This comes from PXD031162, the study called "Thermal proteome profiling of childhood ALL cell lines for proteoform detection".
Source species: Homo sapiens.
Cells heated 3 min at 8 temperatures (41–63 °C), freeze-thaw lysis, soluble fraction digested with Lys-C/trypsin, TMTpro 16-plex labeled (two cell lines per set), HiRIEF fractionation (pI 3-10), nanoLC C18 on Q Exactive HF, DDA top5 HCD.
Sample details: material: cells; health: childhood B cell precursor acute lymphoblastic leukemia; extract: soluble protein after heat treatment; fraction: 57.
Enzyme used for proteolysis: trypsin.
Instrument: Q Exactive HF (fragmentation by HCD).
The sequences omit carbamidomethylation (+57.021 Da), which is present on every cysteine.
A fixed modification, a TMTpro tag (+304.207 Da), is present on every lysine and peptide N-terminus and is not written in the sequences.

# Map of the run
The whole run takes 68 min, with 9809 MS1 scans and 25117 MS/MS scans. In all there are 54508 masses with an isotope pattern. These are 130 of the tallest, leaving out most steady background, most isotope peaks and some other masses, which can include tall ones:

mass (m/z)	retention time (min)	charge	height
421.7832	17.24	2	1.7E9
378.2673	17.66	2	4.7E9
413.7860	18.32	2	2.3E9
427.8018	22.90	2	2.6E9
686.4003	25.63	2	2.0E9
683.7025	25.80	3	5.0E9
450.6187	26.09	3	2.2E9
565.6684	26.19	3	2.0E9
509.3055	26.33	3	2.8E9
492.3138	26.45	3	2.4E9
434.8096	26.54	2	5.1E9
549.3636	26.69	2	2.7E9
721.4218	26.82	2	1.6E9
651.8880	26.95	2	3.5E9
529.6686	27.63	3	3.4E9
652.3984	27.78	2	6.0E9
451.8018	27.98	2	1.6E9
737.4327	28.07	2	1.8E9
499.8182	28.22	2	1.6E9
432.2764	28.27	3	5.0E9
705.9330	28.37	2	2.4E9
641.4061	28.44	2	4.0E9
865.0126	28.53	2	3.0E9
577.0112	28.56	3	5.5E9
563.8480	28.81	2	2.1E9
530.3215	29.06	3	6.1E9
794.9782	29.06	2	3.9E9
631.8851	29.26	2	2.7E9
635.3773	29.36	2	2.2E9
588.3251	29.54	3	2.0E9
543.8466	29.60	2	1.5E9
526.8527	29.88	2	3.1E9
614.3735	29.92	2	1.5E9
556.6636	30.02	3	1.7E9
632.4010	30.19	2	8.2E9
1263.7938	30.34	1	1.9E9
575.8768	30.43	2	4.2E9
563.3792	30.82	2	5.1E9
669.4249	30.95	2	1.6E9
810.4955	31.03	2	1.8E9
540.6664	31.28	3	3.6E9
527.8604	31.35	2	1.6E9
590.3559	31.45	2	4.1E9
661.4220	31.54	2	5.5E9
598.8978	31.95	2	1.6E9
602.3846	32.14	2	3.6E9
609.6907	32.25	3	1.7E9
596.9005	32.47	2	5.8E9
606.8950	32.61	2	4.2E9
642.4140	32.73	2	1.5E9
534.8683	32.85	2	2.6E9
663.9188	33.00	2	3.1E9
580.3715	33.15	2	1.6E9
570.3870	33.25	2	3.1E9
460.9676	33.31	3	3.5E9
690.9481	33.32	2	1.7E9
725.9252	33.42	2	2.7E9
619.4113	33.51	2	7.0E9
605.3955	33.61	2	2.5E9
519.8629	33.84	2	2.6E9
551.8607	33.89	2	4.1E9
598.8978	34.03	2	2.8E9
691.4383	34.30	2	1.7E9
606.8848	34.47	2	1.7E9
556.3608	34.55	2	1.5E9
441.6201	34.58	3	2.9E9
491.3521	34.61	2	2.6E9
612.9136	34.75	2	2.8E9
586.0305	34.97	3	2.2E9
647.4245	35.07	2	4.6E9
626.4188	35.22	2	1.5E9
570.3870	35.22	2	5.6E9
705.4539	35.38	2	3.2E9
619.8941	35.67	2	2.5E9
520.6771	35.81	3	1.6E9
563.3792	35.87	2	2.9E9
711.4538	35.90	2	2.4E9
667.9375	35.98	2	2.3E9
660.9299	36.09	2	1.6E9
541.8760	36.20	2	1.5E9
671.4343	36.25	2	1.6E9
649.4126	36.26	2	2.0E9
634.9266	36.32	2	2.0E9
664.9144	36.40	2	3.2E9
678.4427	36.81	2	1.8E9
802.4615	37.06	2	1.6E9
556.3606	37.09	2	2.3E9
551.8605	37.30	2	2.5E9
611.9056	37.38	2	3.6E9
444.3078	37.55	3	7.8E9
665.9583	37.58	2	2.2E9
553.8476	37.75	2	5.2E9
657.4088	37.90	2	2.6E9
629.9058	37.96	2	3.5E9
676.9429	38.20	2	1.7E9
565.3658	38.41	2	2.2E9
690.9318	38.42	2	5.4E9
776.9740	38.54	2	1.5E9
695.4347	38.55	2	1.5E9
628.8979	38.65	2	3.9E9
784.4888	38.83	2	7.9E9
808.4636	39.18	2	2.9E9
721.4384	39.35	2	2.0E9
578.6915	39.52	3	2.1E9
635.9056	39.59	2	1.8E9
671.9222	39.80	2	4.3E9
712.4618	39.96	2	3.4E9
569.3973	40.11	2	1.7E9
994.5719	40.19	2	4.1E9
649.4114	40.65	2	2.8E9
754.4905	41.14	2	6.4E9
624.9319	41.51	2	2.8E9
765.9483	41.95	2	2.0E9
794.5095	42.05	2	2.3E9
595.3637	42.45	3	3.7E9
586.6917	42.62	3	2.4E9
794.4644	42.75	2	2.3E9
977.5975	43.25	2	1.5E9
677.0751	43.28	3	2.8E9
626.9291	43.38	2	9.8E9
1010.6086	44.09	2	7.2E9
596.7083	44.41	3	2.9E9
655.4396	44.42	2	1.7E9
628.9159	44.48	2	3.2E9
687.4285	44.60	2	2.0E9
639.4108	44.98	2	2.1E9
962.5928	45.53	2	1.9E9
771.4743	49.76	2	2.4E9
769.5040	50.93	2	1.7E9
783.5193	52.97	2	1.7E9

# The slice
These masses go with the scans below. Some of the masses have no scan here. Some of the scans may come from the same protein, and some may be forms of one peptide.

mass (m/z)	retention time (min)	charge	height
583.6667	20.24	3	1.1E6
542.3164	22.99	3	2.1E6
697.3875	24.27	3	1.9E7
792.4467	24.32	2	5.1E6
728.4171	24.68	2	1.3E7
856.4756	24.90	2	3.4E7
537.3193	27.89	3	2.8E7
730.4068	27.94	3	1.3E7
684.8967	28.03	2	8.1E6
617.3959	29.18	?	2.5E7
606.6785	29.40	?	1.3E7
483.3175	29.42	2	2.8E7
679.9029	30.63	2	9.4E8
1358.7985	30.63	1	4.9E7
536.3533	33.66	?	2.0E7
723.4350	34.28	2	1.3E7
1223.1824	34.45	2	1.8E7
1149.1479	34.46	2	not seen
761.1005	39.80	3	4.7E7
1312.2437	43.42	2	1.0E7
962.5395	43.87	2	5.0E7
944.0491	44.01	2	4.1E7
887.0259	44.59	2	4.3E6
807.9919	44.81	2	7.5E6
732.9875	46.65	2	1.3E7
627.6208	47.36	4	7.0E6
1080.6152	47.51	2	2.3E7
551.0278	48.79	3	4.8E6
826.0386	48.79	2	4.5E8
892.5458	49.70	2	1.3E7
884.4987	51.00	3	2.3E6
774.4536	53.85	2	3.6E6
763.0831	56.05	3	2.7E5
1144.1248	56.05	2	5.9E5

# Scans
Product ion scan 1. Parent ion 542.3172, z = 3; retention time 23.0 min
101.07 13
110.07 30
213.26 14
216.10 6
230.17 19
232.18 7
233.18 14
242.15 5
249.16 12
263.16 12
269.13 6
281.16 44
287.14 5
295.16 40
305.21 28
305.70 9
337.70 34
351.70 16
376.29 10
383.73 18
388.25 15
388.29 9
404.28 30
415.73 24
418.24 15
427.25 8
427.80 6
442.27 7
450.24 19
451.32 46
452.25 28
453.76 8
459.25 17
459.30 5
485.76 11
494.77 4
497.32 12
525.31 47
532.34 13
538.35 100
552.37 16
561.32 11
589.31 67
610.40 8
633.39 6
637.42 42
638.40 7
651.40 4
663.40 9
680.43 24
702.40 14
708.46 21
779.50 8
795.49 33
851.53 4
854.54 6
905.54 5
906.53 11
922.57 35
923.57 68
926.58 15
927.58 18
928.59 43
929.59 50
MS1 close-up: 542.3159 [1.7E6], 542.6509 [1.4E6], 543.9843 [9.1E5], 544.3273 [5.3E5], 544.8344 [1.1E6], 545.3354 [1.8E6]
Top candidate: M(ox)HIQSAVSK (99%)
From: Biorientation of chromosomes in cell division protein 1-like 1 (BOD1L1, Q8NFC6)
Assigned peaks: Q immonium = 101.07, H immonium = 110.07, QS internal = 216.10, IQ internal = 242.15, QSA-H2O internal = 269.13, QSA internal = 287.14, b2++ = 295.16, cleaved tag = 305.21, b3++ = 351.70, b4++ = 415.73, b5-H2O++ = 450.24, y1 = 451.32, b1 = 452.25, b5++ = 459.25, b6-H2O++ = 485.76, b6++ = 494.77, b2-CH4SO = 525.31, y2 = 538.35, a2 = 561.32, b2 = 589.31, y3 = 637.42, b3-CH4SO = 638.40, b3 = 702.40, y4 = 708.46, y5 = 795.49, y6-H2O = 905.54, y6-NH3 = 906.53

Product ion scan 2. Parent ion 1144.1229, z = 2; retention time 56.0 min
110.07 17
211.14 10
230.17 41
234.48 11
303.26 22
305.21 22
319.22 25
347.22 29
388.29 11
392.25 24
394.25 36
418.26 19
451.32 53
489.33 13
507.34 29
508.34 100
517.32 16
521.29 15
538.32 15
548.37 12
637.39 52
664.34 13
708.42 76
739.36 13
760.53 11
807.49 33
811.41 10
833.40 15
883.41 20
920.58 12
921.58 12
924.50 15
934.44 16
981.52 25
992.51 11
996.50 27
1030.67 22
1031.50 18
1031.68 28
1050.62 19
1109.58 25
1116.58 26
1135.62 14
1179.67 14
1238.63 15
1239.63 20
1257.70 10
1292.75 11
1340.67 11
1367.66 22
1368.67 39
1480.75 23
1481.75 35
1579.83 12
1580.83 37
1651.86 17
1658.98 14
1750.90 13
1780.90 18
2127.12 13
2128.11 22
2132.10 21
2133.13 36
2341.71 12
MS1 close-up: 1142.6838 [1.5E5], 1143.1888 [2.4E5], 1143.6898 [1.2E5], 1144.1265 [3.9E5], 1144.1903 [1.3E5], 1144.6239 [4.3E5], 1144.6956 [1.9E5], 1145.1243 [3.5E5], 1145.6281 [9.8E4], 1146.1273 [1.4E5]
Top candidate: SEW(diox)GSLLEELVAEGK (90%)
From: ATP-dependent 6-phosphofructokinase, liver type (PFKL, P17858)
Assigned peaks: cleaved tag = 305.21, b1 = 392.25, y1 = 451.32, y2 = 508.34, b2 = 521.29, y3 = 637.39, y4 = 708.42, b3 = 739.36, y5 = 807.49, b5 = 883.41, y6 = 920.58, y6 iso1 = 921.58, b6 = 996.50, b7 = 1109.58, parent-NH3++ = 1135.62, b8 = 1238.63, b9 = 1367.66, b10 = 1480.75, b10 iso1 = 1481.75, b11 = 1579.83

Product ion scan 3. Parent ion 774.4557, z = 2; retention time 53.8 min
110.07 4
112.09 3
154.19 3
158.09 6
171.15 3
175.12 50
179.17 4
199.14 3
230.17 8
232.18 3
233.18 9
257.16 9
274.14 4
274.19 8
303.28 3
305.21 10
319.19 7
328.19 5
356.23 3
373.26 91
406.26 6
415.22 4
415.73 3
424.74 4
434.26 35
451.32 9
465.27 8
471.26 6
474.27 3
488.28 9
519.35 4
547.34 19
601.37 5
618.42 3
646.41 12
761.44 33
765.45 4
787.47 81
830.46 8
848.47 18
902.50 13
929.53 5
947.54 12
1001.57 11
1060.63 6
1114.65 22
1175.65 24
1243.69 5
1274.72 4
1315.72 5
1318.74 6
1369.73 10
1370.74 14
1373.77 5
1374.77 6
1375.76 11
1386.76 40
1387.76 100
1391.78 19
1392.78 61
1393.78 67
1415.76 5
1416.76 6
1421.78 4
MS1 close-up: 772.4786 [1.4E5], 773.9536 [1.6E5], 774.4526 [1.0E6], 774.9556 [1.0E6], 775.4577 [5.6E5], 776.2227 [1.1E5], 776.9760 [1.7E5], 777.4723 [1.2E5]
Top candidate: ELVDSVLDVVR (99%)
From: Tubulin beta chain (TUBB, P07437) (or a close relative)
Assigned peaks: R-NH3 immonium = 112.09, y1-NH3 = 158.09, VV-CO internal = 171.15, y1 = 175.12, VV internal = 199.14, y2-NH3 = 257.16, y2 = 274.19, cleaved tag = 305.21, LVD internal = 328.19, y3-NH3 = 356.23, y3 = 373.26, a1 = 406.26, LVDS internal = 415.22, b1 = 434.26, y4-NH3 = 471.26, y4 = 488.28, a2 = 519.35, b2 = 547.34, y5 = 601.37, a3 = 618.42, b3 = 646.41, b4 = 761.44, parent-H2O++ = 765.45, y7 = 787.47, b5-H2O = 830.46, b5 = 848.47, y8 = 902.50, b6-H2O = 929.53, b6 = 947.54, y9 = 1001.57, b7 = 1060.63, y10 = 1114.65, b8 = 1175.65, b9 = 1274.72

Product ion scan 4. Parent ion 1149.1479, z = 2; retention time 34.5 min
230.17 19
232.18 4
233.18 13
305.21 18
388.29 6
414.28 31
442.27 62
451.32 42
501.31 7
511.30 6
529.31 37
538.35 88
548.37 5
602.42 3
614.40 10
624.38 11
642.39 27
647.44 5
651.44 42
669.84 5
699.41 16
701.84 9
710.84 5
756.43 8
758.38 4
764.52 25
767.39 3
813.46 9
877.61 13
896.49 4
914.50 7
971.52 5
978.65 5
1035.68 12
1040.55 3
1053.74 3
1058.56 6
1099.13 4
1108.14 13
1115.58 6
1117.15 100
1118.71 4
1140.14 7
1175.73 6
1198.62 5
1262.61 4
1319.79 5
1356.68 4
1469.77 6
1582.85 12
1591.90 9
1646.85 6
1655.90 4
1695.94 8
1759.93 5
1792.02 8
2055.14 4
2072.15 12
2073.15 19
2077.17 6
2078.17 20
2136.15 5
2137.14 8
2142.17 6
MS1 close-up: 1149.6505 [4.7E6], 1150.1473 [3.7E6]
Top candidate: HSLGGGTGSGM(ox)GTLLISK (50%) / HSLGGGTGSGM(ox)GTLLLSK (50%)
Leucine and isoleucine cannot be told apart here.
From: Tubulin beta chain (TUBB, P07437) (or a close relative)
Assigned peaks, taking the likeliest candidate: cleaved tag = 305.21, a1 = 414.28, b1 = 442.27, y1 = 451.32, a2 = 501.31, b2-H2O = 511.30, b2 = 529.31, y2 = 538.35, a3 = 614.40, b3-H2O = 624.38, b3 = 642.39, y3 = 651.44, b4 = 699.41, b13-H2O++ = 701.84, b13++ = 710.84, b5 = 756.43, b14-H2O++ = 758.38, y4 = 764.52, b14++ = 767.39, b6 = 813.46, y5 = 877.61, b7-H2O = 896.49, b7 = 914.50, b8 = 971.52, y6 = 978.65, y7 = 1035.68, b9-H2O = 1040.55, b9 = 1058.56, b10 = 1115.58, parent-CH4SO++ = 1117.15, y8-CH4SO = 1118.71, parent-H2O++ = 1140.14, y9-CH4SO = 1175.73, b11-CH4SO = 1198.62, b11 = 1262.61, y11-CH4SO = 1319.79, b13-CH4SO = 1356.68, b14-CH4SO = 1469.77, b15-CH4SO = 1582.85, y15-CH4SO = 1591.90, b15 = 1646.85, y15 = 1655.90, b16-CH4SO = 1695.94, b16 = 1759.93, y17-CH4SO = 1792.02

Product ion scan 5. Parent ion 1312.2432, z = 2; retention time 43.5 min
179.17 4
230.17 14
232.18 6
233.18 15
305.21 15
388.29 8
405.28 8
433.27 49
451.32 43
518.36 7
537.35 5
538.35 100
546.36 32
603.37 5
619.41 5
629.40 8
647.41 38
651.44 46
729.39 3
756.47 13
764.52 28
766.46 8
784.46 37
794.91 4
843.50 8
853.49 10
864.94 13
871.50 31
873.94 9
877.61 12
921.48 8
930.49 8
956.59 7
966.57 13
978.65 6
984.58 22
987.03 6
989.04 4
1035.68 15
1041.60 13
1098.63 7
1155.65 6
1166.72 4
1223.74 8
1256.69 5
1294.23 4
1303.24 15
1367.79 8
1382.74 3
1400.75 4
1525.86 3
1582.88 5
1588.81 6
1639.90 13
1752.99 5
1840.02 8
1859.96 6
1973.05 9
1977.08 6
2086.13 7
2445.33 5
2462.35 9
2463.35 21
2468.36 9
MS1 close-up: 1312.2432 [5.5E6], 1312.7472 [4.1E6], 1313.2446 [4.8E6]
Top candidate: QLTHSLGGGTGSGMGTLLISK (50%) / QLTHSLGGGTGSGMGTLLLSK (50%)
Leucine and isoleucine cannot be told apart here.
From: Tubulin beta chain (TUBB, P07437) (or a close relative)
Assigned peaks, taking the likeliest candidate: cleaved tag = 305.21, a1 = 405.28, b1 = 433.27, y1 = 451.32, a2 = 518.36, y2 = 538.35, b2 = 546.36, a3 = 619.41, b3-H2O = 629.40, b3 = 647.41, y3 = 651.44, b13++ = 729.39, a4 = 756.47, y4 = 764.52, b4-H2O = 766.46, b4 = 784.46, b14++ = 794.91, a5 = 843.50, b5-H2O = 853.49, b16-H2O++ = 864.94, b5 = 871.50, b16++ = 873.94, y5 = 877.61, b17-H2O++ = 921.48, b17++ = 930.49, a6 = 956.59, b6-H2O = 966.57, y6 = 978.65, b6 = 984.58, b18++ = 987.03, y18++ = 989.04, y7 = 1035.68, b7 = 1041.60, b8 = 1098.63, b9 = 1155.65, y8 = 1166.72, y9 = 1223.74, b10 = 1256.69, parent-H2O++ = 1303.24, y11 = 1367.79, b12-H2O = 1382.74, b12 = 1400.75, y13 = 1525.86, y14 = 1582.88, b14 = 1588.81, y15 = 1639.90, y16 = 1752.99, y17 = 1840.02, b17 = 1859.96, b18 = 1973.05, y18 = 1977.08, b19 = 2086.13

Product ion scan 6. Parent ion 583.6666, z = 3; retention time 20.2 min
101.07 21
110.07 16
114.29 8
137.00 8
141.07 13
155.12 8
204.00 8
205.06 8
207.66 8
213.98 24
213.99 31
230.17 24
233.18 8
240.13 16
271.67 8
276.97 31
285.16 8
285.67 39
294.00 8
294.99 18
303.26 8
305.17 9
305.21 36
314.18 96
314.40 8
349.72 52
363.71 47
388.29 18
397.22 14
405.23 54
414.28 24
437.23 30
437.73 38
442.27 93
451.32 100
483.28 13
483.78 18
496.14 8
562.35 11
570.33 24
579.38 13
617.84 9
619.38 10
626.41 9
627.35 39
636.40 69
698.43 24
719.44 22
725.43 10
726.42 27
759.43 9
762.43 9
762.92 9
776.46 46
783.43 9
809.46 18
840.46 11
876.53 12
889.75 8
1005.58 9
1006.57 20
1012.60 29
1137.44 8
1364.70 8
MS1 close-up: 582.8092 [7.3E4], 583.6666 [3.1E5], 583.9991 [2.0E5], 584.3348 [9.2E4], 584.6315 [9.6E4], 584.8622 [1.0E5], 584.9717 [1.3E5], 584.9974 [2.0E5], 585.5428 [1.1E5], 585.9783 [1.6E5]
Top candidate: no confident match

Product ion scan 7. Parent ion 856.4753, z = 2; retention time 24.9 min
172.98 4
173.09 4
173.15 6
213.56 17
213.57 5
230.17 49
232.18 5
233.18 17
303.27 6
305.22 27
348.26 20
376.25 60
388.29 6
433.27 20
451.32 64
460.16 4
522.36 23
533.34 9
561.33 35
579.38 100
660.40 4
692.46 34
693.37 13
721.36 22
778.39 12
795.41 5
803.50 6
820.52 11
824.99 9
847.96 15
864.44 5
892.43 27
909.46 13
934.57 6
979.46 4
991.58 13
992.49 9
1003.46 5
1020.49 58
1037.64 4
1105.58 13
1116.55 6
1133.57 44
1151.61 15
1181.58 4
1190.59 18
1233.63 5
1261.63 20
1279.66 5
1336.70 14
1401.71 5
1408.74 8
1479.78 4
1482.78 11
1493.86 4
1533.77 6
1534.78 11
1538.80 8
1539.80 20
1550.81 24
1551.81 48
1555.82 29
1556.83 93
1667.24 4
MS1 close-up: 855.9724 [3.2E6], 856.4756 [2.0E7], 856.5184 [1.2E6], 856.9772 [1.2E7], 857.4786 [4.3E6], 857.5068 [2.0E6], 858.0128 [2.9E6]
Top candidate: AGQCGNQIGAK (99%)
From: Tubulin beta chain (TUBB, P07437) (or a close relative)
Assigned peaks: cleaved tag = 305.22, a1 = 348.26, b1 = 376.25, b2 = 433.27, y1 = 451.32, QCGN internal = 460.16, y2 = 522.36, a3 = 533.34, b3 = 561.33, y3 = 579.38, y4 = 692.46, a4 = 693.37, b4 = 721.36, b5 = 778.39, y5-NH3 = 803.50, y5 = 820.52, parent-NH3++ = 847.96, a6 = 864.44, b6 = 892.43, y6 = 934.57, y7 = 991.58, a7 = 992.49, b7-NH3 = 1003.46, b7 = 1020.49, a8 = 1105.58, b8-NH3 = 1116.55, b8 = 1133.57, y8 = 1151.61, b9 = 1190.59, a10 = 1233.63, b10 = 1261.63, y10 = 1336.70

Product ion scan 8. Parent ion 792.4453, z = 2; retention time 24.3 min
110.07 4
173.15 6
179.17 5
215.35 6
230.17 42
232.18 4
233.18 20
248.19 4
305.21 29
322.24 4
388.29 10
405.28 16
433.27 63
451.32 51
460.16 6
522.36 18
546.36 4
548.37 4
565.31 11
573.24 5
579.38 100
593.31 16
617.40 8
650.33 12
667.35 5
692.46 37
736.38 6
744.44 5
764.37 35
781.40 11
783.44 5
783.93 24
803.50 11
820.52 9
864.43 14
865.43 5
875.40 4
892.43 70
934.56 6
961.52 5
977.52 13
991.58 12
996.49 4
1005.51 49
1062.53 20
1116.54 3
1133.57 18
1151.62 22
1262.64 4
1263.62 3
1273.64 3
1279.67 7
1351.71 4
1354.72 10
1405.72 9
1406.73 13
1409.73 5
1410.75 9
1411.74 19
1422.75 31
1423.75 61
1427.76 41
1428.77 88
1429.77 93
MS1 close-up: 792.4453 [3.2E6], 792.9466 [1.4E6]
Relative to scan 7, this peptide measures about 128.06 Da lighter. Recurring here: that scan's y1, y2, y3, y4, y5, y6, y7 and y8. Shifted by that mass: that scan's b3 to 433.27 (b1 here), b4 to 593.31 (b2 here), b5 to 650.33 (b3 here), b6 to 764.37 (b4 here), b7 to 892.43 (b5 here).
Top candidate: QCGNQIGAK (99%)
From: Tubulin beta chain (TUBB, P07437) (or a close relative)
Assigned peaks: cleaved tag = 305.21, a1 = 405.28, b1 = 433.27, y1 = 451.32, CGNQ internal = 460.16, y2 = 522.36, a2 = 565.31, y3 = 579.38, b2 = 593.31, b3 = 650.33, y4 = 692.46, a4 = 736.38, b4 = 764.37, parent-H2O++ = 783.44, parent-NH3++ = 783.93, y5-NH3 = 803.50, y5 = 820.52, a5 = 864.43, b5-NH3 = 875.40, b5 = 892.43, y6 = 934.56, a6 = 977.52, y7 = 991.58, b6 = 1005.51, b7 = 1062.53, b8-NH3 = 1116.54, b8 = 1133.57, y8 = 1151.62

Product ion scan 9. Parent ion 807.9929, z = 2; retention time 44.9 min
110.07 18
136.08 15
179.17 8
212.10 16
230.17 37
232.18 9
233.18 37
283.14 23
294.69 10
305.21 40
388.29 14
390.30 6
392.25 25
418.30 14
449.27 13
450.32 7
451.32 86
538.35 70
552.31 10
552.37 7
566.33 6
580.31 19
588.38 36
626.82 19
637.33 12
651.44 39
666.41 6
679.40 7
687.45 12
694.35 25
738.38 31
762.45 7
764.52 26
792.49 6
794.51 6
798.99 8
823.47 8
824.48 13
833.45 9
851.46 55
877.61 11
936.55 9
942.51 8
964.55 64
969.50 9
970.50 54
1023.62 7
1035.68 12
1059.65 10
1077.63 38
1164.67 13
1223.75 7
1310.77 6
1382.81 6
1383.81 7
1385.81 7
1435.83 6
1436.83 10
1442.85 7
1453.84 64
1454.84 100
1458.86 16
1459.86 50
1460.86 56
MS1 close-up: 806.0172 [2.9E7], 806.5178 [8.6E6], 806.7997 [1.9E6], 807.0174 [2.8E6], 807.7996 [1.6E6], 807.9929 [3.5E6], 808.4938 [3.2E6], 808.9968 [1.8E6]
Top candidate: SGMGTLLISK (50%) / SGMGTLLLSK (50%)
Leucine and isoleucine cannot be told apart here.
From: Tubulin beta chain (TUBB, P07437) (or a close relative)
Assigned peaks, taking the likeliest candidate: cleaved tag = 305.21, b1 = 392.25, b2 = 449.27, y1 = 451.32, y2 = 538.35, a3 = 552.31, b3 = 580.31, b4 = 637.33, y3 = 651.44, b5 = 738.38, y4 = 764.52, parent-H2O++ = 798.99, a6 = 823.47, b6-H2O = 833.45, b6 = 851.46, y5 = 877.61, a7 = 936.55, b7 = 964.55, y7 = 1035.68, b8 = 1077.63, b9 = 1164.67, y9 = 1223.75

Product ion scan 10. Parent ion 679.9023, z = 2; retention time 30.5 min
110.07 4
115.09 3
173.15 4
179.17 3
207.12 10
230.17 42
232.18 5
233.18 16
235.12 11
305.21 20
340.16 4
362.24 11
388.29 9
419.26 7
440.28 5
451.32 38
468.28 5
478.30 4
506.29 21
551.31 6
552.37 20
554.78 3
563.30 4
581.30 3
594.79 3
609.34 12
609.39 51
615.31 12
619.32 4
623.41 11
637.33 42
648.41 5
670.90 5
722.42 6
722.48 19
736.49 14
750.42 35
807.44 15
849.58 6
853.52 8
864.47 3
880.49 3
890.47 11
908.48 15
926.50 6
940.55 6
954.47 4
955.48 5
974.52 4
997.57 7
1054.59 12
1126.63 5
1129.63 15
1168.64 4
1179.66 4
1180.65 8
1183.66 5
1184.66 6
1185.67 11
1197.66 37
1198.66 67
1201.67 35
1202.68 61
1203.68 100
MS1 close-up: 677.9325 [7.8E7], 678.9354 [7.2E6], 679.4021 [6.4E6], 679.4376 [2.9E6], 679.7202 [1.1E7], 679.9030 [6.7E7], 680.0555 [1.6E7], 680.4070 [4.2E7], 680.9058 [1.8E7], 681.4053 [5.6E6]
Top candidate: GGSMLGTK (99%)
From: ATP-dependent 6-phosphofructokinase, liver type (PFKL, P17858)
Assigned peaks: cleaved tag = 305.21, b1 = 362.24, b2 = 419.26, y1 = 451.32, a3 = 478.30, b3 = 506.29, y2 = 552.37, a4 = 609.34, y3 = 609.39, b4-H2O = 619.32, b4 = 637.33, parent-H2O++ = 670.90, a5 = 722.42, y4 = 722.48, b5 = 750.42, b6 = 807.44, y5 = 853.52, a7 = 880.49, b7-H2O = 890.47, b7 = 908.48, y6 = 940.55, y7 = 997.57

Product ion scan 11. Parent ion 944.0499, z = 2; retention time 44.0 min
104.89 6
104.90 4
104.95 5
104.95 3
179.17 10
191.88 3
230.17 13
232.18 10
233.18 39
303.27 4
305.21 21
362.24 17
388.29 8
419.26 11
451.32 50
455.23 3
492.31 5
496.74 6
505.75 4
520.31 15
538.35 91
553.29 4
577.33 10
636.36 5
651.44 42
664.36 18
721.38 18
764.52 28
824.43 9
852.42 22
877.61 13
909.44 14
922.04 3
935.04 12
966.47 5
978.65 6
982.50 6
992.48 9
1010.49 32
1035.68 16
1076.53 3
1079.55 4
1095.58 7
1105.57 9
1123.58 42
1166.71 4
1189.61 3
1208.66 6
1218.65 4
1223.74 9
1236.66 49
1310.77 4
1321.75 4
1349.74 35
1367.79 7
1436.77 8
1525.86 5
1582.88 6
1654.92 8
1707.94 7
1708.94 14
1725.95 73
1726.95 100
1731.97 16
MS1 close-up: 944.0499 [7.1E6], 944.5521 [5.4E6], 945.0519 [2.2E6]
Top candidate: GGTGSGMGTLLISK (50%) / GGTGSGMGTLLLSK (50%)
Leucine and isoleucine cannot be told apart here.
From: Tubulin beta chain (TUBB, P07437) (or a close relative)
Assigned peaks, taking the likeliest candidate: cleaved tag = 305.21, b1 = 362.24, b2 = 419.26, y1 = 451.32, a3 = 492.31, b3 = 520.31, y2 = 538.35, b4 = 577.33, a5 = 636.36, y3 = 651.44, b5 = 664.36, b6 = 721.38, y4 = 764.52, a7 = 824.43, b7 = 852.42, y5 = 877.61, b8 = 909.44, parent-H2O++ = 935.04, y6 = 978.65, a9 = 982.50, b9-H2O = 992.48, b9 = 1010.49, y7 = 1035.68, a10 = 1095.58, b10-H2O = 1105.57, b10 = 1123.58, y8 = 1166.71, a11 = 1208.66, b11-H2O = 1218.65, y9 = 1223.74, b11 = 1236.66, y10 = 1310.77, a12 = 1321.75, b12 = 1349.74, y11 = 1367.79, b13 = 1436.77, y13 = 1525.86

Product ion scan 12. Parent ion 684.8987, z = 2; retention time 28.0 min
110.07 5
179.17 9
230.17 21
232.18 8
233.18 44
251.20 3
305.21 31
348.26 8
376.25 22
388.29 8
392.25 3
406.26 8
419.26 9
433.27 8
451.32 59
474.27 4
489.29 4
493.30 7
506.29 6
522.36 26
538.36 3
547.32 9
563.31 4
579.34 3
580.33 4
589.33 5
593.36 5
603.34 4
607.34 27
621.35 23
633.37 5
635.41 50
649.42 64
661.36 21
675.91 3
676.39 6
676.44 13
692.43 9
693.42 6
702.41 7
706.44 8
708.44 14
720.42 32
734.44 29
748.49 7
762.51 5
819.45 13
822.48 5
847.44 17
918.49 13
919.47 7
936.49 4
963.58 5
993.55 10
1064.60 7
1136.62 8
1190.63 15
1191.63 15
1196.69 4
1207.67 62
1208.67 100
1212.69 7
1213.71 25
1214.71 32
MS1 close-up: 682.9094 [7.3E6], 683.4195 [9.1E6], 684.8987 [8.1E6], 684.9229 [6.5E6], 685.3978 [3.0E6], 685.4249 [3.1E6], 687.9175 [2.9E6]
Top candidate: AGNNWAK (99%)
From: Tubulin beta chain (TUBB, P07437) (or a close relative)
Assigned peaks: cleaved tag = 305.21, a1 = 348.26, b1 = 376.25, b2 = 433.27, y1 = 451.32, y2 = 522.36, b3 = 547.32, a4 = 633.37, b4 = 661.36, parent-NH3++ = 676.39, y3 = 708.44, a5 = 819.45, y4 = 822.48, b5 = 847.44, y6 = 993.55

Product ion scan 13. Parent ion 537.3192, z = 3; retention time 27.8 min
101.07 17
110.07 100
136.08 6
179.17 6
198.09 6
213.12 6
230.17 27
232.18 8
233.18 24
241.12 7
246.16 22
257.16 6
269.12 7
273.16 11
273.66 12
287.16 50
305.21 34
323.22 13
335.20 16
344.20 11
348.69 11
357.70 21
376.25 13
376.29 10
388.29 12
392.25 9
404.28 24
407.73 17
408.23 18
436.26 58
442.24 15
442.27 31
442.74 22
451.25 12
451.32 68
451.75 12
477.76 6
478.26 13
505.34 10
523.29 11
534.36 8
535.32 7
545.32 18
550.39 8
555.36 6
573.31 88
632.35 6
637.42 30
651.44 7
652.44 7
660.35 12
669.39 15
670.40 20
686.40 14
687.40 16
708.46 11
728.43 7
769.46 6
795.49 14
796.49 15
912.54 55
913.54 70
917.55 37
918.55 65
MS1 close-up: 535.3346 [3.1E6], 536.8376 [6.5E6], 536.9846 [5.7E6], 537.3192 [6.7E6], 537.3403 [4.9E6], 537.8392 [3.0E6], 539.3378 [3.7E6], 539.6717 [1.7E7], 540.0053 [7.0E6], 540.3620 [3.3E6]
Top candidate: MHIQSAVSK with an M+1 precursor (98%)
From: Biorientation of chromosomes in cell division protein 1-like 1 (BOD1L1, Q8NFC6)
Assigned peaks: Q immonium = 101.07, H immonium = 110.07, b2++ = 287.16, cleaved tag = 305.21, b4++ = 407.73, b4++ iso1 = 408.23, b1 = 436.26, b5-H2O++ = 442.24, b5-H2O++ iso1 = 442.74, b5++ = 451.25, y1 = 451.32, b5++ iso1 = 451.75, b6-H2O++ = 477.76, b6-H2O++ iso1 = 478.26, a2 = 545.32, b2 = 573.31, y3 = 637.42, b3 = 686.40, b3 iso1 = 687.40, y4 = 708.46, y5 = 795.49, y5 iso1 = 796.49

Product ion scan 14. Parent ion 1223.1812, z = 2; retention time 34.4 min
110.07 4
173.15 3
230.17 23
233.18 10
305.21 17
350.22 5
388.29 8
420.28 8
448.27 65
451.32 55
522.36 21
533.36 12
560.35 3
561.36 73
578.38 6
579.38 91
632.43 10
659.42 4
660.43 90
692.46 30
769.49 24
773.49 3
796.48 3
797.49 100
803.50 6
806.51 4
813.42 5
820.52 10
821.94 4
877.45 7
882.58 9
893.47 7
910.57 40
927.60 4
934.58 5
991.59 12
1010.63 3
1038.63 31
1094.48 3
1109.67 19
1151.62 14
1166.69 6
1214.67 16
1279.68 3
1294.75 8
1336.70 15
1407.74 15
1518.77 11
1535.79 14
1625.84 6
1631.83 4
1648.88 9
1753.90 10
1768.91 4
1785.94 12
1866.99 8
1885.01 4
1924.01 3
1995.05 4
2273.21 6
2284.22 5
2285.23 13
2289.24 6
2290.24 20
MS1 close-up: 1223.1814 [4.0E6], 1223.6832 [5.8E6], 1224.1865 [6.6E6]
Top candidate: E(me)IVHIQAGQCGNQIGAK (45%) / E(me)IVHLQAGQCGNQIGAK (45%)
Leucine and isoleucine cannot be told apart here.
From: Tubulin beta chain (TUBB, P07437) (or a close relative)
Assigned peaks, taking the likeliest candidate: H immonium = 110.07, cleaved tag = 305.21, IVH internal = 350.22, a1 = 420.28, b1 = 448.27, y1 = 451.32, y2 = 522.36, a2 = 533.36, b2 = 561.36, y3 = 579.38, a3 = 632.43, b3 = 660.43, y4 = 692.46, a4 = 769.49, b4 = 797.49, y5-NH3 = 803.50, b12++ = 813.42, y5 = 820.52, b13++ = 877.45, a5 = 882.58, y14++ = 893.47, b5 = 910.57, y7 = 991.59, a6 = 1010.63, b6 = 1038.63, b7 = 1109.67, y8 = 1151.62, b8 = 1166.69, parent-NH3++ = 1214.67, y9 = 1279.68, b9 = 1294.75, y10 = 1336.70, y11 = 1407.74, y12-NH3 = 1518.77, y12 = 1535.79, b12 = 1625.84, y13 = 1648.88, b13 = 1753.90, y14-NH3 = 1768.91, y14 = 1785.94, b14 = 1866.99, y15 = 1885.01, b15 = 1924.01, b16 = 1995.05

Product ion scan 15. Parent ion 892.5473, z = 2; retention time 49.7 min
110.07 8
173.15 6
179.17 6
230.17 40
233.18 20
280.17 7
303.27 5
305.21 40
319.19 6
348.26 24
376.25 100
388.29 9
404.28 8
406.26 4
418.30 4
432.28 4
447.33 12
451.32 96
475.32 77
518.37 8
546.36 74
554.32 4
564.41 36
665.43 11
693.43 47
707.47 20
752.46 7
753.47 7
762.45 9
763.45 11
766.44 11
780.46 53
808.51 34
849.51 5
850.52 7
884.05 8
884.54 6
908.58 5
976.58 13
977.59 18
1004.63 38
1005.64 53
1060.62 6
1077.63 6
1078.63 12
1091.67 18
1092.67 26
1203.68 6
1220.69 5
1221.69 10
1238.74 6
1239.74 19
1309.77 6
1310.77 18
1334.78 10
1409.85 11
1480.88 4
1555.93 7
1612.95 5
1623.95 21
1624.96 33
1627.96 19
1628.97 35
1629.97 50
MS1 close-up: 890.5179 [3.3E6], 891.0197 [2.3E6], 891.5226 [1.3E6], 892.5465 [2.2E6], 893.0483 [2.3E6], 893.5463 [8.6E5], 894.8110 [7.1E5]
Top candidate: AVAFSPVTE(me)LK (90%)
From: ATP-dependent 6-phosphofructokinase, liver type (PFKL, P17858)
Assigned peaks: cleaved tag = 305.21, a1 = 348.26, b1 = 376.25, a2 = 447.33, y1 = 451.32, b2 = 475.32, a3 = 518.37, b3 = 546.36, PVTE(me)L internal = 554.32, y2 = 564.41, a4 = 665.43, b4 = 693.43, y3 = 707.47, a5 = 752.46, b5-H2O = 762.45, b5 = 780.46, y4 = 808.51, b7 = 976.58, y6 = 1004.63, b8 = 1077.63, y7 = 1091.67, b9 = 1220.69, y8 = 1238.74, y9 = 1309.77

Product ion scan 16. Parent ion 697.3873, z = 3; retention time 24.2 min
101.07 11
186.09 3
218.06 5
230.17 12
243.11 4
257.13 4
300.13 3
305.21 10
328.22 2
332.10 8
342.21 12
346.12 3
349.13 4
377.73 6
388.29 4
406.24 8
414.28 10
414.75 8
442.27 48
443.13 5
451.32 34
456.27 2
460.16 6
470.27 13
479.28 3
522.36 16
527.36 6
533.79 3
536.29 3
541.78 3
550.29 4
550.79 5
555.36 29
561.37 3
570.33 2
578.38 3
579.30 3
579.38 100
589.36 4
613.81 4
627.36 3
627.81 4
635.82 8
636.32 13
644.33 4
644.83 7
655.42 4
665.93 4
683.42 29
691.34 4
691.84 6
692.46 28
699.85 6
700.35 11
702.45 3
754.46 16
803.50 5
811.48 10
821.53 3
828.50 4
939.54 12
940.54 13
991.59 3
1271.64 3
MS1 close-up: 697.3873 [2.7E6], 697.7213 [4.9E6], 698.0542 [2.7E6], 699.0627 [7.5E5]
Top candidate: HIQAGQCGNQIGAK (50%) / HLQAGQCGNQIGAK (50%)
Leucine and isoleucine cannot be told apart here.
From: Tubulin beta chain (TUBB, P07437) (or a close relative)
Assigned peaks, taking the likeliest candidate: Q immonium = 101.07, GQ internal = 186.09, CG internal = 218.06, NQ internal = 243.11, QAG internal = 257.13, GNQ internal = 300.13, cleaved tag = 305.21, CGN internal = 332.10, b3++ = 342.21, GQC internal = 346.12, b4++ = 377.73, b5++ = 406.24, a1 = 414.28, b1 = 442.27, y1 = 451.32, QCGN internal = 460.16, b6++ = 470.27, y2 = 522.36, a2 = 527.36, b7-NH3++ = 541.78, b7++ = 550.29, b7++ iso1 = 550.79, b2 = 555.36, y3-H2O = 561.37, y3 = 579.38, b9++ = 635.82, a3 = 655.42, b3 = 683.42, b10-NH3++ = 691.34, b10-NH3++ iso1 = 691.84, y4 = 692.46, b10++ = 699.85, b4 = 754.46, y5-NH3 = 803.50, b5 = 811.48, b6 = 939.54, b6 iso1 = 940.54, y7 = 991.59

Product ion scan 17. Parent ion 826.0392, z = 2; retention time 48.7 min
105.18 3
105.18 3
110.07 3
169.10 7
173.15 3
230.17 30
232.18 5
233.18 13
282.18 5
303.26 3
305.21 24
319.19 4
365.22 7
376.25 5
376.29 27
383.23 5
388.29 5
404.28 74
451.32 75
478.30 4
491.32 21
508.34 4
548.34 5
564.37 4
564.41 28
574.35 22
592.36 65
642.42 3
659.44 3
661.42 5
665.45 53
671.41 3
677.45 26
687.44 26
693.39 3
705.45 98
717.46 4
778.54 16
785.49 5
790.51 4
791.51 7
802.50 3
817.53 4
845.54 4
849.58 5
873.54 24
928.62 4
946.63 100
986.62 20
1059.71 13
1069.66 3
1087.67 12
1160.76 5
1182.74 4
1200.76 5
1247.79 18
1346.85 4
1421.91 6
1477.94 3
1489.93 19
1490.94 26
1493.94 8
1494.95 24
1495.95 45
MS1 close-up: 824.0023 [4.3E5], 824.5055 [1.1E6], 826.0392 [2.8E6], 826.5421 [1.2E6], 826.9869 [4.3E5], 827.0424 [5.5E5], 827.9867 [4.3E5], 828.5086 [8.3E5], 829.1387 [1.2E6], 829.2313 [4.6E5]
Top candidate: VSTLPAITLK (99%)
From: Cathepsin D (CTSD, P07339)
Assigned peaks: PA internal = 169.10, LPA internal = 282.18, cleaved tag = 305.21, a1 = 376.29, TLPA internal = 383.23, b1 = 404.28, y1 = 451.32, b2 = 491.32, a3 = 564.37, y2 = 564.41, b3-H2O = 574.35, b3 = 592.36, y3 = 665.45, a4 = 677.45, b4-H2O = 687.44, b4 = 705.45, y4 = 778.54, b5 = 802.50, parent-NH3++ = 817.53, a6 = 845.54, y5 = 849.58, b6 = 873.54, y6-H2O = 928.62, y6 = 946.63, b7 = 986.62, y7 = 1059.71, b8-H2O = 1069.66, b8 = 1087.67, y8 = 1160.76, b9-H2O = 1182.74, b9 = 1200.76, y9 = 1247.79

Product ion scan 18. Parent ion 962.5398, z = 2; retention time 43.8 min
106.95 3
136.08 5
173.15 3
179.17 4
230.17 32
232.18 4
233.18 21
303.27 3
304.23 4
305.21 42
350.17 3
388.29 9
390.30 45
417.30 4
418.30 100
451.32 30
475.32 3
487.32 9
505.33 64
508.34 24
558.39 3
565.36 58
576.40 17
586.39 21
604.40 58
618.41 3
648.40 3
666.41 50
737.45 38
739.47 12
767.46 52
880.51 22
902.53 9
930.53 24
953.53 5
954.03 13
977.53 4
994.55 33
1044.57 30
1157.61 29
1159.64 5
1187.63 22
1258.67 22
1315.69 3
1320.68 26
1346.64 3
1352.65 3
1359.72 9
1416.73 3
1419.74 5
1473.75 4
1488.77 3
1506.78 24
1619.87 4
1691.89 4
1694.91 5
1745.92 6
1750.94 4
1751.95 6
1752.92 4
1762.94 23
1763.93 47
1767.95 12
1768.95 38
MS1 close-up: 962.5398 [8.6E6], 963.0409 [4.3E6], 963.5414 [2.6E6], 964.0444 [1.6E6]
Top candidate: ISVYYNE(me)ATGGK (90%)
From: Tubulin beta chain (TUBB, P07437)
Assigned peaks: Y immonium = 136.08, cleaved tag = 305.21, SVY internal = 350.17, a1 = 390.30, b1 = 418.30, y1 = 451.32, b2-H2O = 487.32, b2 = 505.33, y2 = 508.34, y3 = 565.36, a3 = 576.40, b3-H2O = 586.39, b3 = 604.40, y4-H2O = 648.40, y4 = 666.41, y5 = 737.45, a4 = 739.47, b4 = 767.46, y6 = 880.51, a5 = 902.53, b5 = 930.53, parent-H2O++ = 953.53, parent-NH3++ = 954.03, y7-NH3 = 977.53, y7 = 994.55, b6 = 1044.57, y8 = 1157.61, b7 = 1187.63, b8 = 1258.67, y9 = 1320.68, b9 = 1359.72, b10 = 1416.73, y10 = 1419.74, b11 = 1473.75, y11-H2O = 1488.77, y11 = 1506.78

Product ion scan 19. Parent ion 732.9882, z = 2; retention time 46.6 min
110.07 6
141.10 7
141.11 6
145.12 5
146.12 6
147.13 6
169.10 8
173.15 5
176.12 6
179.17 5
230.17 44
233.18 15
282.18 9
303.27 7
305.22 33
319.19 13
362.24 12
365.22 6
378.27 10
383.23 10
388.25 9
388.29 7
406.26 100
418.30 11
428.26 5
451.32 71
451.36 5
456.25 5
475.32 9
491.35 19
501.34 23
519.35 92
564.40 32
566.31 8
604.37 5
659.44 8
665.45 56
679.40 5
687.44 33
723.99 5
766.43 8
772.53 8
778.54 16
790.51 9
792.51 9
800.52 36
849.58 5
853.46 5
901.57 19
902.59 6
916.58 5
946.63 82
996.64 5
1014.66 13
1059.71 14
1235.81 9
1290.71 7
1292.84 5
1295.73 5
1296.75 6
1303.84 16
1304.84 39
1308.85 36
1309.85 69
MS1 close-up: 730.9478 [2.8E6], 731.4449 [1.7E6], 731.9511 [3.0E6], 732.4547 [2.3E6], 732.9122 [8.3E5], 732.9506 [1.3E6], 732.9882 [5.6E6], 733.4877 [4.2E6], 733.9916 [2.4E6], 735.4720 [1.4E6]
Compared with scan 17, the neutral mass is about 186.10 Da lighter. The peaks in common include scan 17's y1, y2, y3, y4, y5, y6 and y7. Moved by the same mass: that scan's b3 to 406.26 (b1 here), b4 to 519.35 (b2 here), b6 to 687.44 (b4 here), b7 to 800.52 (b5 here), b8 to 901.57 (b6 here).
Top candidate: TLPAITLK (99%)
From: Cathepsin D (CTSD, P07339)
Assigned peaks: PA-CO internal = 141.10, PA internal = 169.10, LPA internal = 282.18, cleaved tag = 305.22, a1 = 378.27, PAIT internal = 383.23, b1 = 406.26, y1 = 451.32, a2 = 491.35, b2-H2O = 501.34, b2 = 519.35, y2 = 564.40, a4 = 659.44, y3 = 665.45, b4 = 687.44, parent-H2O++ = 723.99, a5 = 772.53, y4 = 778.54, b5 = 800.52, y5 = 849.58, b6 = 901.57, y6 = 946.63, b7-H2O = 996.64, b7 = 1014.66, y7 = 1059.71

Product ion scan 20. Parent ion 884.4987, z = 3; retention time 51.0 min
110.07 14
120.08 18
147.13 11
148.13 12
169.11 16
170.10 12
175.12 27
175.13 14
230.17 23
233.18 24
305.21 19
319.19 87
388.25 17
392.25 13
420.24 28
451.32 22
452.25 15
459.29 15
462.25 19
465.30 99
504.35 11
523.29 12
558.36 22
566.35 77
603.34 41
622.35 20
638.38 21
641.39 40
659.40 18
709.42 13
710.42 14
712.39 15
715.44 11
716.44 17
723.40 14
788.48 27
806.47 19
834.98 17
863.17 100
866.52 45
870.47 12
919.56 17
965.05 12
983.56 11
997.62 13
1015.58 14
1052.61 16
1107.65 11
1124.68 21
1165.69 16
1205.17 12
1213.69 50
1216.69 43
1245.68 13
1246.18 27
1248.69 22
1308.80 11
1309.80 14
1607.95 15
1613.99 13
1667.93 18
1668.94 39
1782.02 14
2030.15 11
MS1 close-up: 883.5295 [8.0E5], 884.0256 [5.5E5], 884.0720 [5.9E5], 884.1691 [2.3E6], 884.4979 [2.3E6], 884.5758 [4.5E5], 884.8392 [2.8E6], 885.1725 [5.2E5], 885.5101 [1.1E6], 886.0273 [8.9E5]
Top candidate: M(ox)AVTFIGN(deam)STAIQELFKR (85%) / none of these (15%)
From: Tubulin beta chain (TUBB, P07437)
Assigned peaks: F immonium = 120.08, y1 = 175.12, cleaved tag = 305.21, b1 = 452.25, b2-CH4SO = 459.29, b2 = 523.29, b3-CH4SO = 558.36, b3 = 622.35, b4 = 723.40, b5-CH4SO = 806.47, y12++ = 834.98, parent-CH4SO+++ = 863.17, b5 = 870.47, b6-CH4SO = 919.56, y14++ = 965.05, b6 = 983.56, y15++ = 1015.58, y6-NH3 = 1107.65, y6 = 1124.68, y8 = 1308.80, y8 iso1 = 1309.80, y12 = 1668.94, y13 = 1782.02, y15 = 2030.15

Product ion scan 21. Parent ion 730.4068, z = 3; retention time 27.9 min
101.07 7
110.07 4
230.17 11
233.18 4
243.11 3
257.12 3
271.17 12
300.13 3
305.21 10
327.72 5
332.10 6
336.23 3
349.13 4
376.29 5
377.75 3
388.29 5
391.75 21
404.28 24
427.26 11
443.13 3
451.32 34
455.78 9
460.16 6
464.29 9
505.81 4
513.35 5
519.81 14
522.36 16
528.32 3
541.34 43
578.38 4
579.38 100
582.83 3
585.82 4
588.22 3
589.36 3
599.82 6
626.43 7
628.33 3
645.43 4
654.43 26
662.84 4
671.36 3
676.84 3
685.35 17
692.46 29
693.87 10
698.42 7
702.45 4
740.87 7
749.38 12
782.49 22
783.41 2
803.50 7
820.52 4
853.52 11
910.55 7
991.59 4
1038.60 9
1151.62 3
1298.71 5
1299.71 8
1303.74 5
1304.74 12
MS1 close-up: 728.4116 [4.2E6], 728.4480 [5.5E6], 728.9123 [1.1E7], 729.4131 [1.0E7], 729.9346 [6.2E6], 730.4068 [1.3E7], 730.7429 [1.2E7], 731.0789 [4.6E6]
Top candidate: VHIQAGQCGNQIGAK (50%) / VHLQAGQCGNQIGAK (50%)
Leucine and isoleucine cannot be told apart here.
From: Tubulin beta chain (TUBB, P07437) (or a close relative)
Assigned peaks, taking the likeliest candidate: Q immonium = 101.07, H immonium = 110.07, NQ internal = 243.11, QAG internal = 257.12, b2++ = 271.17, GNQ internal = 300.13, cleaved tag = 305.21, b3++ = 327.72, CGN internal = 332.10, a1 = 376.29, b4++ = 391.75, b1 = 404.28, b5++ = 427.26, y1 = 451.32, b6++ = 455.78, QCGN internal = 460.16, a2 = 513.35, b7++ = 519.81, y2 = 522.36, b2 = 541.34, y3 = 579.38, b8++ = 599.82, a3 = 626.43, b9++ = 628.33, b3 = 654.43, b10-NH3++ = 676.84, b10++ = 685.35, y4 = 692.46, b11-NH3++ = 740.87, b11++ = 749.38, b4 = 782.49, y5-NH3 = 803.50, y5 = 820.52, b5 = 853.52, b6 = 910.55, y7 = 991.59, b7 = 1038.60, y8 = 1151.62

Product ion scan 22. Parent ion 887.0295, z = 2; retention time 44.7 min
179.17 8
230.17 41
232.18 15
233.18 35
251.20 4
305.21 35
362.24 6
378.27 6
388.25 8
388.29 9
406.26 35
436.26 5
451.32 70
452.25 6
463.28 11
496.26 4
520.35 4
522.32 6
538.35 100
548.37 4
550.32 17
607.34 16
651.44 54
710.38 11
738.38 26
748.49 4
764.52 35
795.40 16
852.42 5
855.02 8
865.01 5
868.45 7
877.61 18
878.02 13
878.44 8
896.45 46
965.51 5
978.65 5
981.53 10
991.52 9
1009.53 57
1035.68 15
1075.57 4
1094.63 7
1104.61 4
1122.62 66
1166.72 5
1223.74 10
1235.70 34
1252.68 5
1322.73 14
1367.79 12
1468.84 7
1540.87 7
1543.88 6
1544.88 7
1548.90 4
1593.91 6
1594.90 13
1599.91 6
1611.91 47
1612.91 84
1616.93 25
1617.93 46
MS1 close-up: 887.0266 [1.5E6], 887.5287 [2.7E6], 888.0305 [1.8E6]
Top candidate: TGSGMGTLLISK (50%) / TGSGMGTLLLSK (50%)
Leucine and isoleucine cannot be told apart here.
From: Tubulin beta chain (TUBB, P07437) (or a close relative)
Assigned peaks, taking the likeliest candidate: cleaved tag = 305.21, a1 = 378.27, b1 = 406.26, y1 = 451.32, b2 = 463.28, y2-H2O = 520.35, a3 = 522.32, y2 = 538.35, b3 = 550.32, b4 = 607.34, y3 = 651.44, a5 = 710.38, b5 = 738.38, y4 = 764.52, b6 = 795.40, a7 = 868.45, y5 = 877.61, parent-H2O++ = 878.02, b7-H2O = 878.44, b7 = 896.45, y6 = 978.65, a8 = 981.53, b8-H2O = 991.52, b8 = 1009.53, y7 = 1035.68, a9 = 1094.63, b9-H2O = 1104.61, b9 = 1122.62, y8 = 1166.72, y9 = 1223.74, b10 = 1235.70, b11 = 1322.73, y11 = 1367.79

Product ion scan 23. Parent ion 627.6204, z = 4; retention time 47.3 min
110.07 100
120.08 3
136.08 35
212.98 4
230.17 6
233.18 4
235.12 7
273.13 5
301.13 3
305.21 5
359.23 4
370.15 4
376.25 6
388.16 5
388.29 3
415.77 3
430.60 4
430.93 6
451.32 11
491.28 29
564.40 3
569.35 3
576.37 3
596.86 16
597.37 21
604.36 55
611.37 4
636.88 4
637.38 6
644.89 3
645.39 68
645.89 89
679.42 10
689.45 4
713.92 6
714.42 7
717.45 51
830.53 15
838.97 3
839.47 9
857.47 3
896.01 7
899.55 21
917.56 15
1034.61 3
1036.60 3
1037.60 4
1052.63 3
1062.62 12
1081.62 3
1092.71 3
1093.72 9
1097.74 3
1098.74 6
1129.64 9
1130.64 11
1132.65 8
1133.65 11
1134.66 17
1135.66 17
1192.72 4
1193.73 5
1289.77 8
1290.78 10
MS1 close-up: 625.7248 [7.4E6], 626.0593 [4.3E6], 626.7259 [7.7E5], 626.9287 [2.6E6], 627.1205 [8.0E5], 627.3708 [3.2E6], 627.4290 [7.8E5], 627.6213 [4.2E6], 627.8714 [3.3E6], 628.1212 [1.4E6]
Top candidate: ADLILSYHPPIFRPMK with an M+1 precursor (99%)
From: NIF3-like protein 1 (NIF3L1, Q9GZT8)
Assigned peaks: H immonium = 110.07, F immonium = 120.08, Y immonium = 136.08, HP internal = 235.12, YH-CO internal = 273.13, YH internal = 301.13, cleaved tag = 305.21, SYH-H2O internal = 370.15, b1 = 376.25, SYH internal = 388.16, y8+++ = 430.60, y8+++ iso1 = 430.93, y1 = 451.32, b2 = 491.28, a3 = 576.37, y7++ = 596.86, y7++ iso1 = 597.37, b3 = 604.36, PPIFR internal = 611.37, y8-NH3++ = 636.88, y8-NH3++ iso1 = 637.38, y8++ = 645.39, y8++ iso1 = 645.89, y3 = 679.42, a4 = 689.45, y9++ = 713.92, y9++ iso1 = 714.42, b4 = 717.45, b5 = 830.53, y11++ = 838.97, y11++ iso1 = 839.47, b6-H2O = 899.55, b6 = 917.56, b7-H2O = 1062.62, y7 = 1192.72, y7 iso1 = 1193.73, y8 = 1289.77, y8 iso1 = 1290.78

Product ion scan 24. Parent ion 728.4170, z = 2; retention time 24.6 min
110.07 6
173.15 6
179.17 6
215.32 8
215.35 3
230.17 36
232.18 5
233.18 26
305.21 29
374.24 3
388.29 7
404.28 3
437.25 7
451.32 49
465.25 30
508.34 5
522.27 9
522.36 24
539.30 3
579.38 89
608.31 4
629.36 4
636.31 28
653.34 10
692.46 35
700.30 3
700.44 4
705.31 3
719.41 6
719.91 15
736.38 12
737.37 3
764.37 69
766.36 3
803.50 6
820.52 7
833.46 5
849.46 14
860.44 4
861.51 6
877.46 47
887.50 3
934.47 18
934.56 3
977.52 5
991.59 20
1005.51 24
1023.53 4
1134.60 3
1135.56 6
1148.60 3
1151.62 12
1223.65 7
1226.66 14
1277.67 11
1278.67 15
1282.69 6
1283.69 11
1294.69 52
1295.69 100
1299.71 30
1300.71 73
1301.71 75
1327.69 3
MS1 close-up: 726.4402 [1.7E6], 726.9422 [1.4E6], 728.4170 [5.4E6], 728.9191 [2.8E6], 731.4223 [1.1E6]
Against scan 8, this peptide measures about 128.06 Da lighter. Recurring here: scan 8's y1, y2, y3, y4, y5, y6 and y7. Shifted by that mass: that scan's b2 to 465.25 (b1 here), b3 to 522.27 (b2 here), b4 to 636.31 (b3 here), b5 to 764.37 (b4 here), b6 to 877.46 (b5 here).
Top candidate: CGNQIGAK (99%)
From: Tubulin beta chain (TUBB, P07437) (or a close relative)
Assigned peaks: cleaved tag = 305.21, a1 = 437.25, y1 = 451.32, b1 = 465.25, b2 = 522.27, y2 = 522.36, y3 = 579.38, a3 = 608.31, b3 = 636.31, y4 = 692.46, parent-H2O++ = 719.41, parent-NH3++ = 719.91, a4 = 736.38, b4 = 764.37, y5-NH3 = 803.50, y5 = 820.52, a5 = 849.46, b5 = 877.46, b6 = 934.47, y6 = 934.56, a7 = 977.52, y7 = 991.59, b7 = 1005.51

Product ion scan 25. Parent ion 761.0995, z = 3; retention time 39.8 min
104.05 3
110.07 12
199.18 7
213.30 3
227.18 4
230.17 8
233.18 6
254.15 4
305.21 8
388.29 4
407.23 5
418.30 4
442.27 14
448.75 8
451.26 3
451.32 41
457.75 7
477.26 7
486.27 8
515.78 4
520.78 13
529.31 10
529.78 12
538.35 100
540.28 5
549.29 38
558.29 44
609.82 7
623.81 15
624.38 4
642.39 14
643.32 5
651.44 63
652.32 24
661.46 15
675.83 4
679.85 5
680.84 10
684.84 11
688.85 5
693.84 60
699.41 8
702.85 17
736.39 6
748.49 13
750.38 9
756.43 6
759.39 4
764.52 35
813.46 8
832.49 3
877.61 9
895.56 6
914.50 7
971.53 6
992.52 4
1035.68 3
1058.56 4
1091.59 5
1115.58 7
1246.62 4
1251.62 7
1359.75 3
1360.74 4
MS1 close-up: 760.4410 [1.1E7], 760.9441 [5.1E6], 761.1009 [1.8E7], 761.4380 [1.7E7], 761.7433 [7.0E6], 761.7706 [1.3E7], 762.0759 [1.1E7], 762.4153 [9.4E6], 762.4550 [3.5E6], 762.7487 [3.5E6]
Top candidate: HSLGGGTGSGMGTLLISK (50%) / HSLGGGTGSGMGTLLLSK (50%)
Leucine and isoleucine cannot be told apart here.
From: Tubulin beta chain (TUBB, P07437) (or a close relative)
Assigned peaks, taking the likeliest candidate: M immonium = 104.05, H immonium = 110.07, LL-CO internal = 199.18, LL internal = 227.18, cleaved tag = 305.21, b6++ = 407.23, b1 = 442.27, b7-H2O++ = 448.75, y1 = 451.32, b7++ = 457.75, b8-H2O++ = 477.26, b8++ = 486.27, b9-H2O++ = 520.78, b2 = 529.31, b9++ = 529.78, y2 = 538.35, b10-H2O++ = 549.29, b10++ = 558.29, b11++ = 623.81, b3-H2O = 624.38, b3 = 642.39, b12-H2O++ = 643.32, y3 = 651.44, b12++ = 652.32, b13-H2O++ = 693.84, b4 = 699.41, b13++ = 702.85, b14-H2O++ = 750.38, b5 = 756.43, b14++ = 759.39, y4 = 764.52, b6 = 813.46, y5 = 877.61, b7 = 914.50, b8 = 971.53, y7 = 1035.68, b9 = 1058.56, b10 = 1115.58, b11 = 1246.62

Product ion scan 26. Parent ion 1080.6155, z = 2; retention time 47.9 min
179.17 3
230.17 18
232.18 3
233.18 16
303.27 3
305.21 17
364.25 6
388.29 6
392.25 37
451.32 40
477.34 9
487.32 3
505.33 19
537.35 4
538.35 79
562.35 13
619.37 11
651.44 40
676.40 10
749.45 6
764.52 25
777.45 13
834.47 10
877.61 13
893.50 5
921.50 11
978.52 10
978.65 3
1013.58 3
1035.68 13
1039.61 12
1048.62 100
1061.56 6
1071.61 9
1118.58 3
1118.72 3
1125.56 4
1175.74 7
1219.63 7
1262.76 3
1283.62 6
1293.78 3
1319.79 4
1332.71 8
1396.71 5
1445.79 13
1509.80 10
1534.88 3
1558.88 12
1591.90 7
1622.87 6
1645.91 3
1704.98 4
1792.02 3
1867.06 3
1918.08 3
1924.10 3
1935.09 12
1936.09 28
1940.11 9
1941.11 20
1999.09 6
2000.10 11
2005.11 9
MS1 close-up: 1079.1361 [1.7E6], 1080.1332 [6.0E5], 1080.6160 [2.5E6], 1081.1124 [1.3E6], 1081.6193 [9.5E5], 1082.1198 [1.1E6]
Top candidate: SLGGGTGSGM(ox)GTLLISK (50%) / SLGGGTGSGM(ox)GTLLLSK (50%)
Leucine and isoleucine cannot be told apart here.
From: Tubulin beta chain (TUBB, P07437) (or a close relative)
Assigned peaks, taking the likeliest candidate: cleaved tag = 305.21, a1 = 364.25, b1 = 392.25, y1 = 451.32, a2 = 477.34, b2-H2O = 487.32, b2 = 505.33, y2 = 538.35, b3 = 562.35, b4 = 619.37, y3 = 651.44, b5 = 676.40, a6 = 749.45, y4 = 764.52, b6 = 777.45, b7 = 834.47, y5 = 877.61, a8 = 893.50, b8 = 921.50, b9 = 978.52, y6 = 978.65, y7 = 1035.68, parent-CH4SO++ = 1048.62, b10-CH4SO = 1061.56, parent-H2O++ = 1071.61, b11-CH4SO = 1118.58, y8-CH4SO = 1118.72, b10 = 1125.56, y9-CH4SO = 1175.74, b12-CH4SO = 1219.63, y10-CH4SO = 1262.76, b12 = 1283.62, y11-CH4SO = 1319.79, b13-CH4SO = 1332.71, b13 = 1396.71, b14-CH4SO = 1445.79, b14 = 1509.80, y14-CH4SO = 1534.88, b15-CH4SO = 1558.88, y15-CH4SO = 1591.90, b15 = 1622.87, b16-CH4SO = 1645.91, y16-CH4SO = 1704.98

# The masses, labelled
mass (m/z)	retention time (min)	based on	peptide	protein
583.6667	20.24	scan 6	unknown	-
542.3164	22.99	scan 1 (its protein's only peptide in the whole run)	M(ox)HIQSAVSK	BOD1L1 (rests on one peptide)
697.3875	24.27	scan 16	HIQAGQCGNQIGAK (I or L uncertain)	TUBB (or a close relative)
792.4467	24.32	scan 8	QCGNQIGAK	TUBB (or a close relative)
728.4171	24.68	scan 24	CGNQIGAK	TUBB (or a close relative)
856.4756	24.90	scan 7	AGQCGNQIGAK	TUBB (or a close relative)
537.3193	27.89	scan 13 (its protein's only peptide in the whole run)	MHIQSAVSK with an M+1 precursor	BOD1L1 (rests on one peptide)
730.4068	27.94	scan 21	VHIQAGQCGNQIGAK (I or L uncertain)	TUBB (or a close relative)
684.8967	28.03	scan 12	AGNNWAK	TUBB (or a close relative)
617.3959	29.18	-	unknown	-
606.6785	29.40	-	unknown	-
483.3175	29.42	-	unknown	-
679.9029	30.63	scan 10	GGSMLGTK	PFKL
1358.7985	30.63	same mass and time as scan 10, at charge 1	GGSMLGTK	PFKL
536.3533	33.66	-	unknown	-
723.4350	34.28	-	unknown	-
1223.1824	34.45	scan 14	E(me)IVHIQAGQCGNQIGAK (I or L uncertain)	TUBB (or a close relative)
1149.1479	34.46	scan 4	HSLGGGTGSGM(ox)GTLLISK (I or L uncertain)	TUBB (or a close relative)
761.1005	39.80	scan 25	HSLGGGTGSGMGTLLISK (I or L uncertain)	TUBB (or a close relative)
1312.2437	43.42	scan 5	QLTHSLGGGTGSGMGTLLISK (I or L uncertain)	TUBB (or a close relative)
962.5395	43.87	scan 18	ISVYYNE(me)ATGGK	TUBB
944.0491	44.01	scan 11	GGTGSGMGTLLISK (I or L uncertain)	TUBB (or a close relative)
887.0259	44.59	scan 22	TGSGMGTLLISK (I or L uncertain)	TUBB (or a close relative)
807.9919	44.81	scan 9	SGMGTLLISK (I or L uncertain)	TUBB (or a close relative)
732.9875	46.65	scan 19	TLPAITLK	CTSD
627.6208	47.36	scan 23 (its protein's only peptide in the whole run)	ADLILSYHPPIFRPMK with an M+1 precursor	NIF3L1 (rests on one peptide)
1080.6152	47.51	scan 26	SLGGGTGSGM(ox)GTLLISK (I or L uncertain)	TUBB (or a close relative)
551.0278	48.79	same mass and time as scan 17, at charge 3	VSTLPAITLK	CTSD
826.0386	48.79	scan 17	VSTLPAITLK	CTSD
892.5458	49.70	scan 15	AVAFSPVTE(me)LK	PFKL
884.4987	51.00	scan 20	M(ox)AVTFIGN(deam)STAIQELFKR	TUBB
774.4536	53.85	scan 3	ELVDSVLDVVR	TUBB (or a close relative)
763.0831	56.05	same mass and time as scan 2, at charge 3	SEW(diox)GSLLEELVAEGK	PFKL
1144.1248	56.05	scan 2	SEW(diox)GSLLEELVAEGK	PFKL

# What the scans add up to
- Scans 2, 10 and 15: 3 peptides of ATP-dependent 6-phosphofructokinase, liver type (PFKL, P17858). These scans cover residues 130-144, 462-469 and 716-726 of its 780 residues.
- Scans 3, 4, 5, 7, 8, 9, 11, 12, 14, 16, 18, 20, 21, 22, 24, 25 and 26: 16 peptides of Tubulin beta chain (TUBB, P07437). These scans cover residues 3-19, 47-58, 97-103, 111-121, 134-154 and 363-380 of its 444 residues. 14 of the peptides could also come from a close relative.
- Scans 17 and 19: 2 peptides of Cathepsin D (CTSD, P07339). These scans cover residues 332-341 of its 412 residues.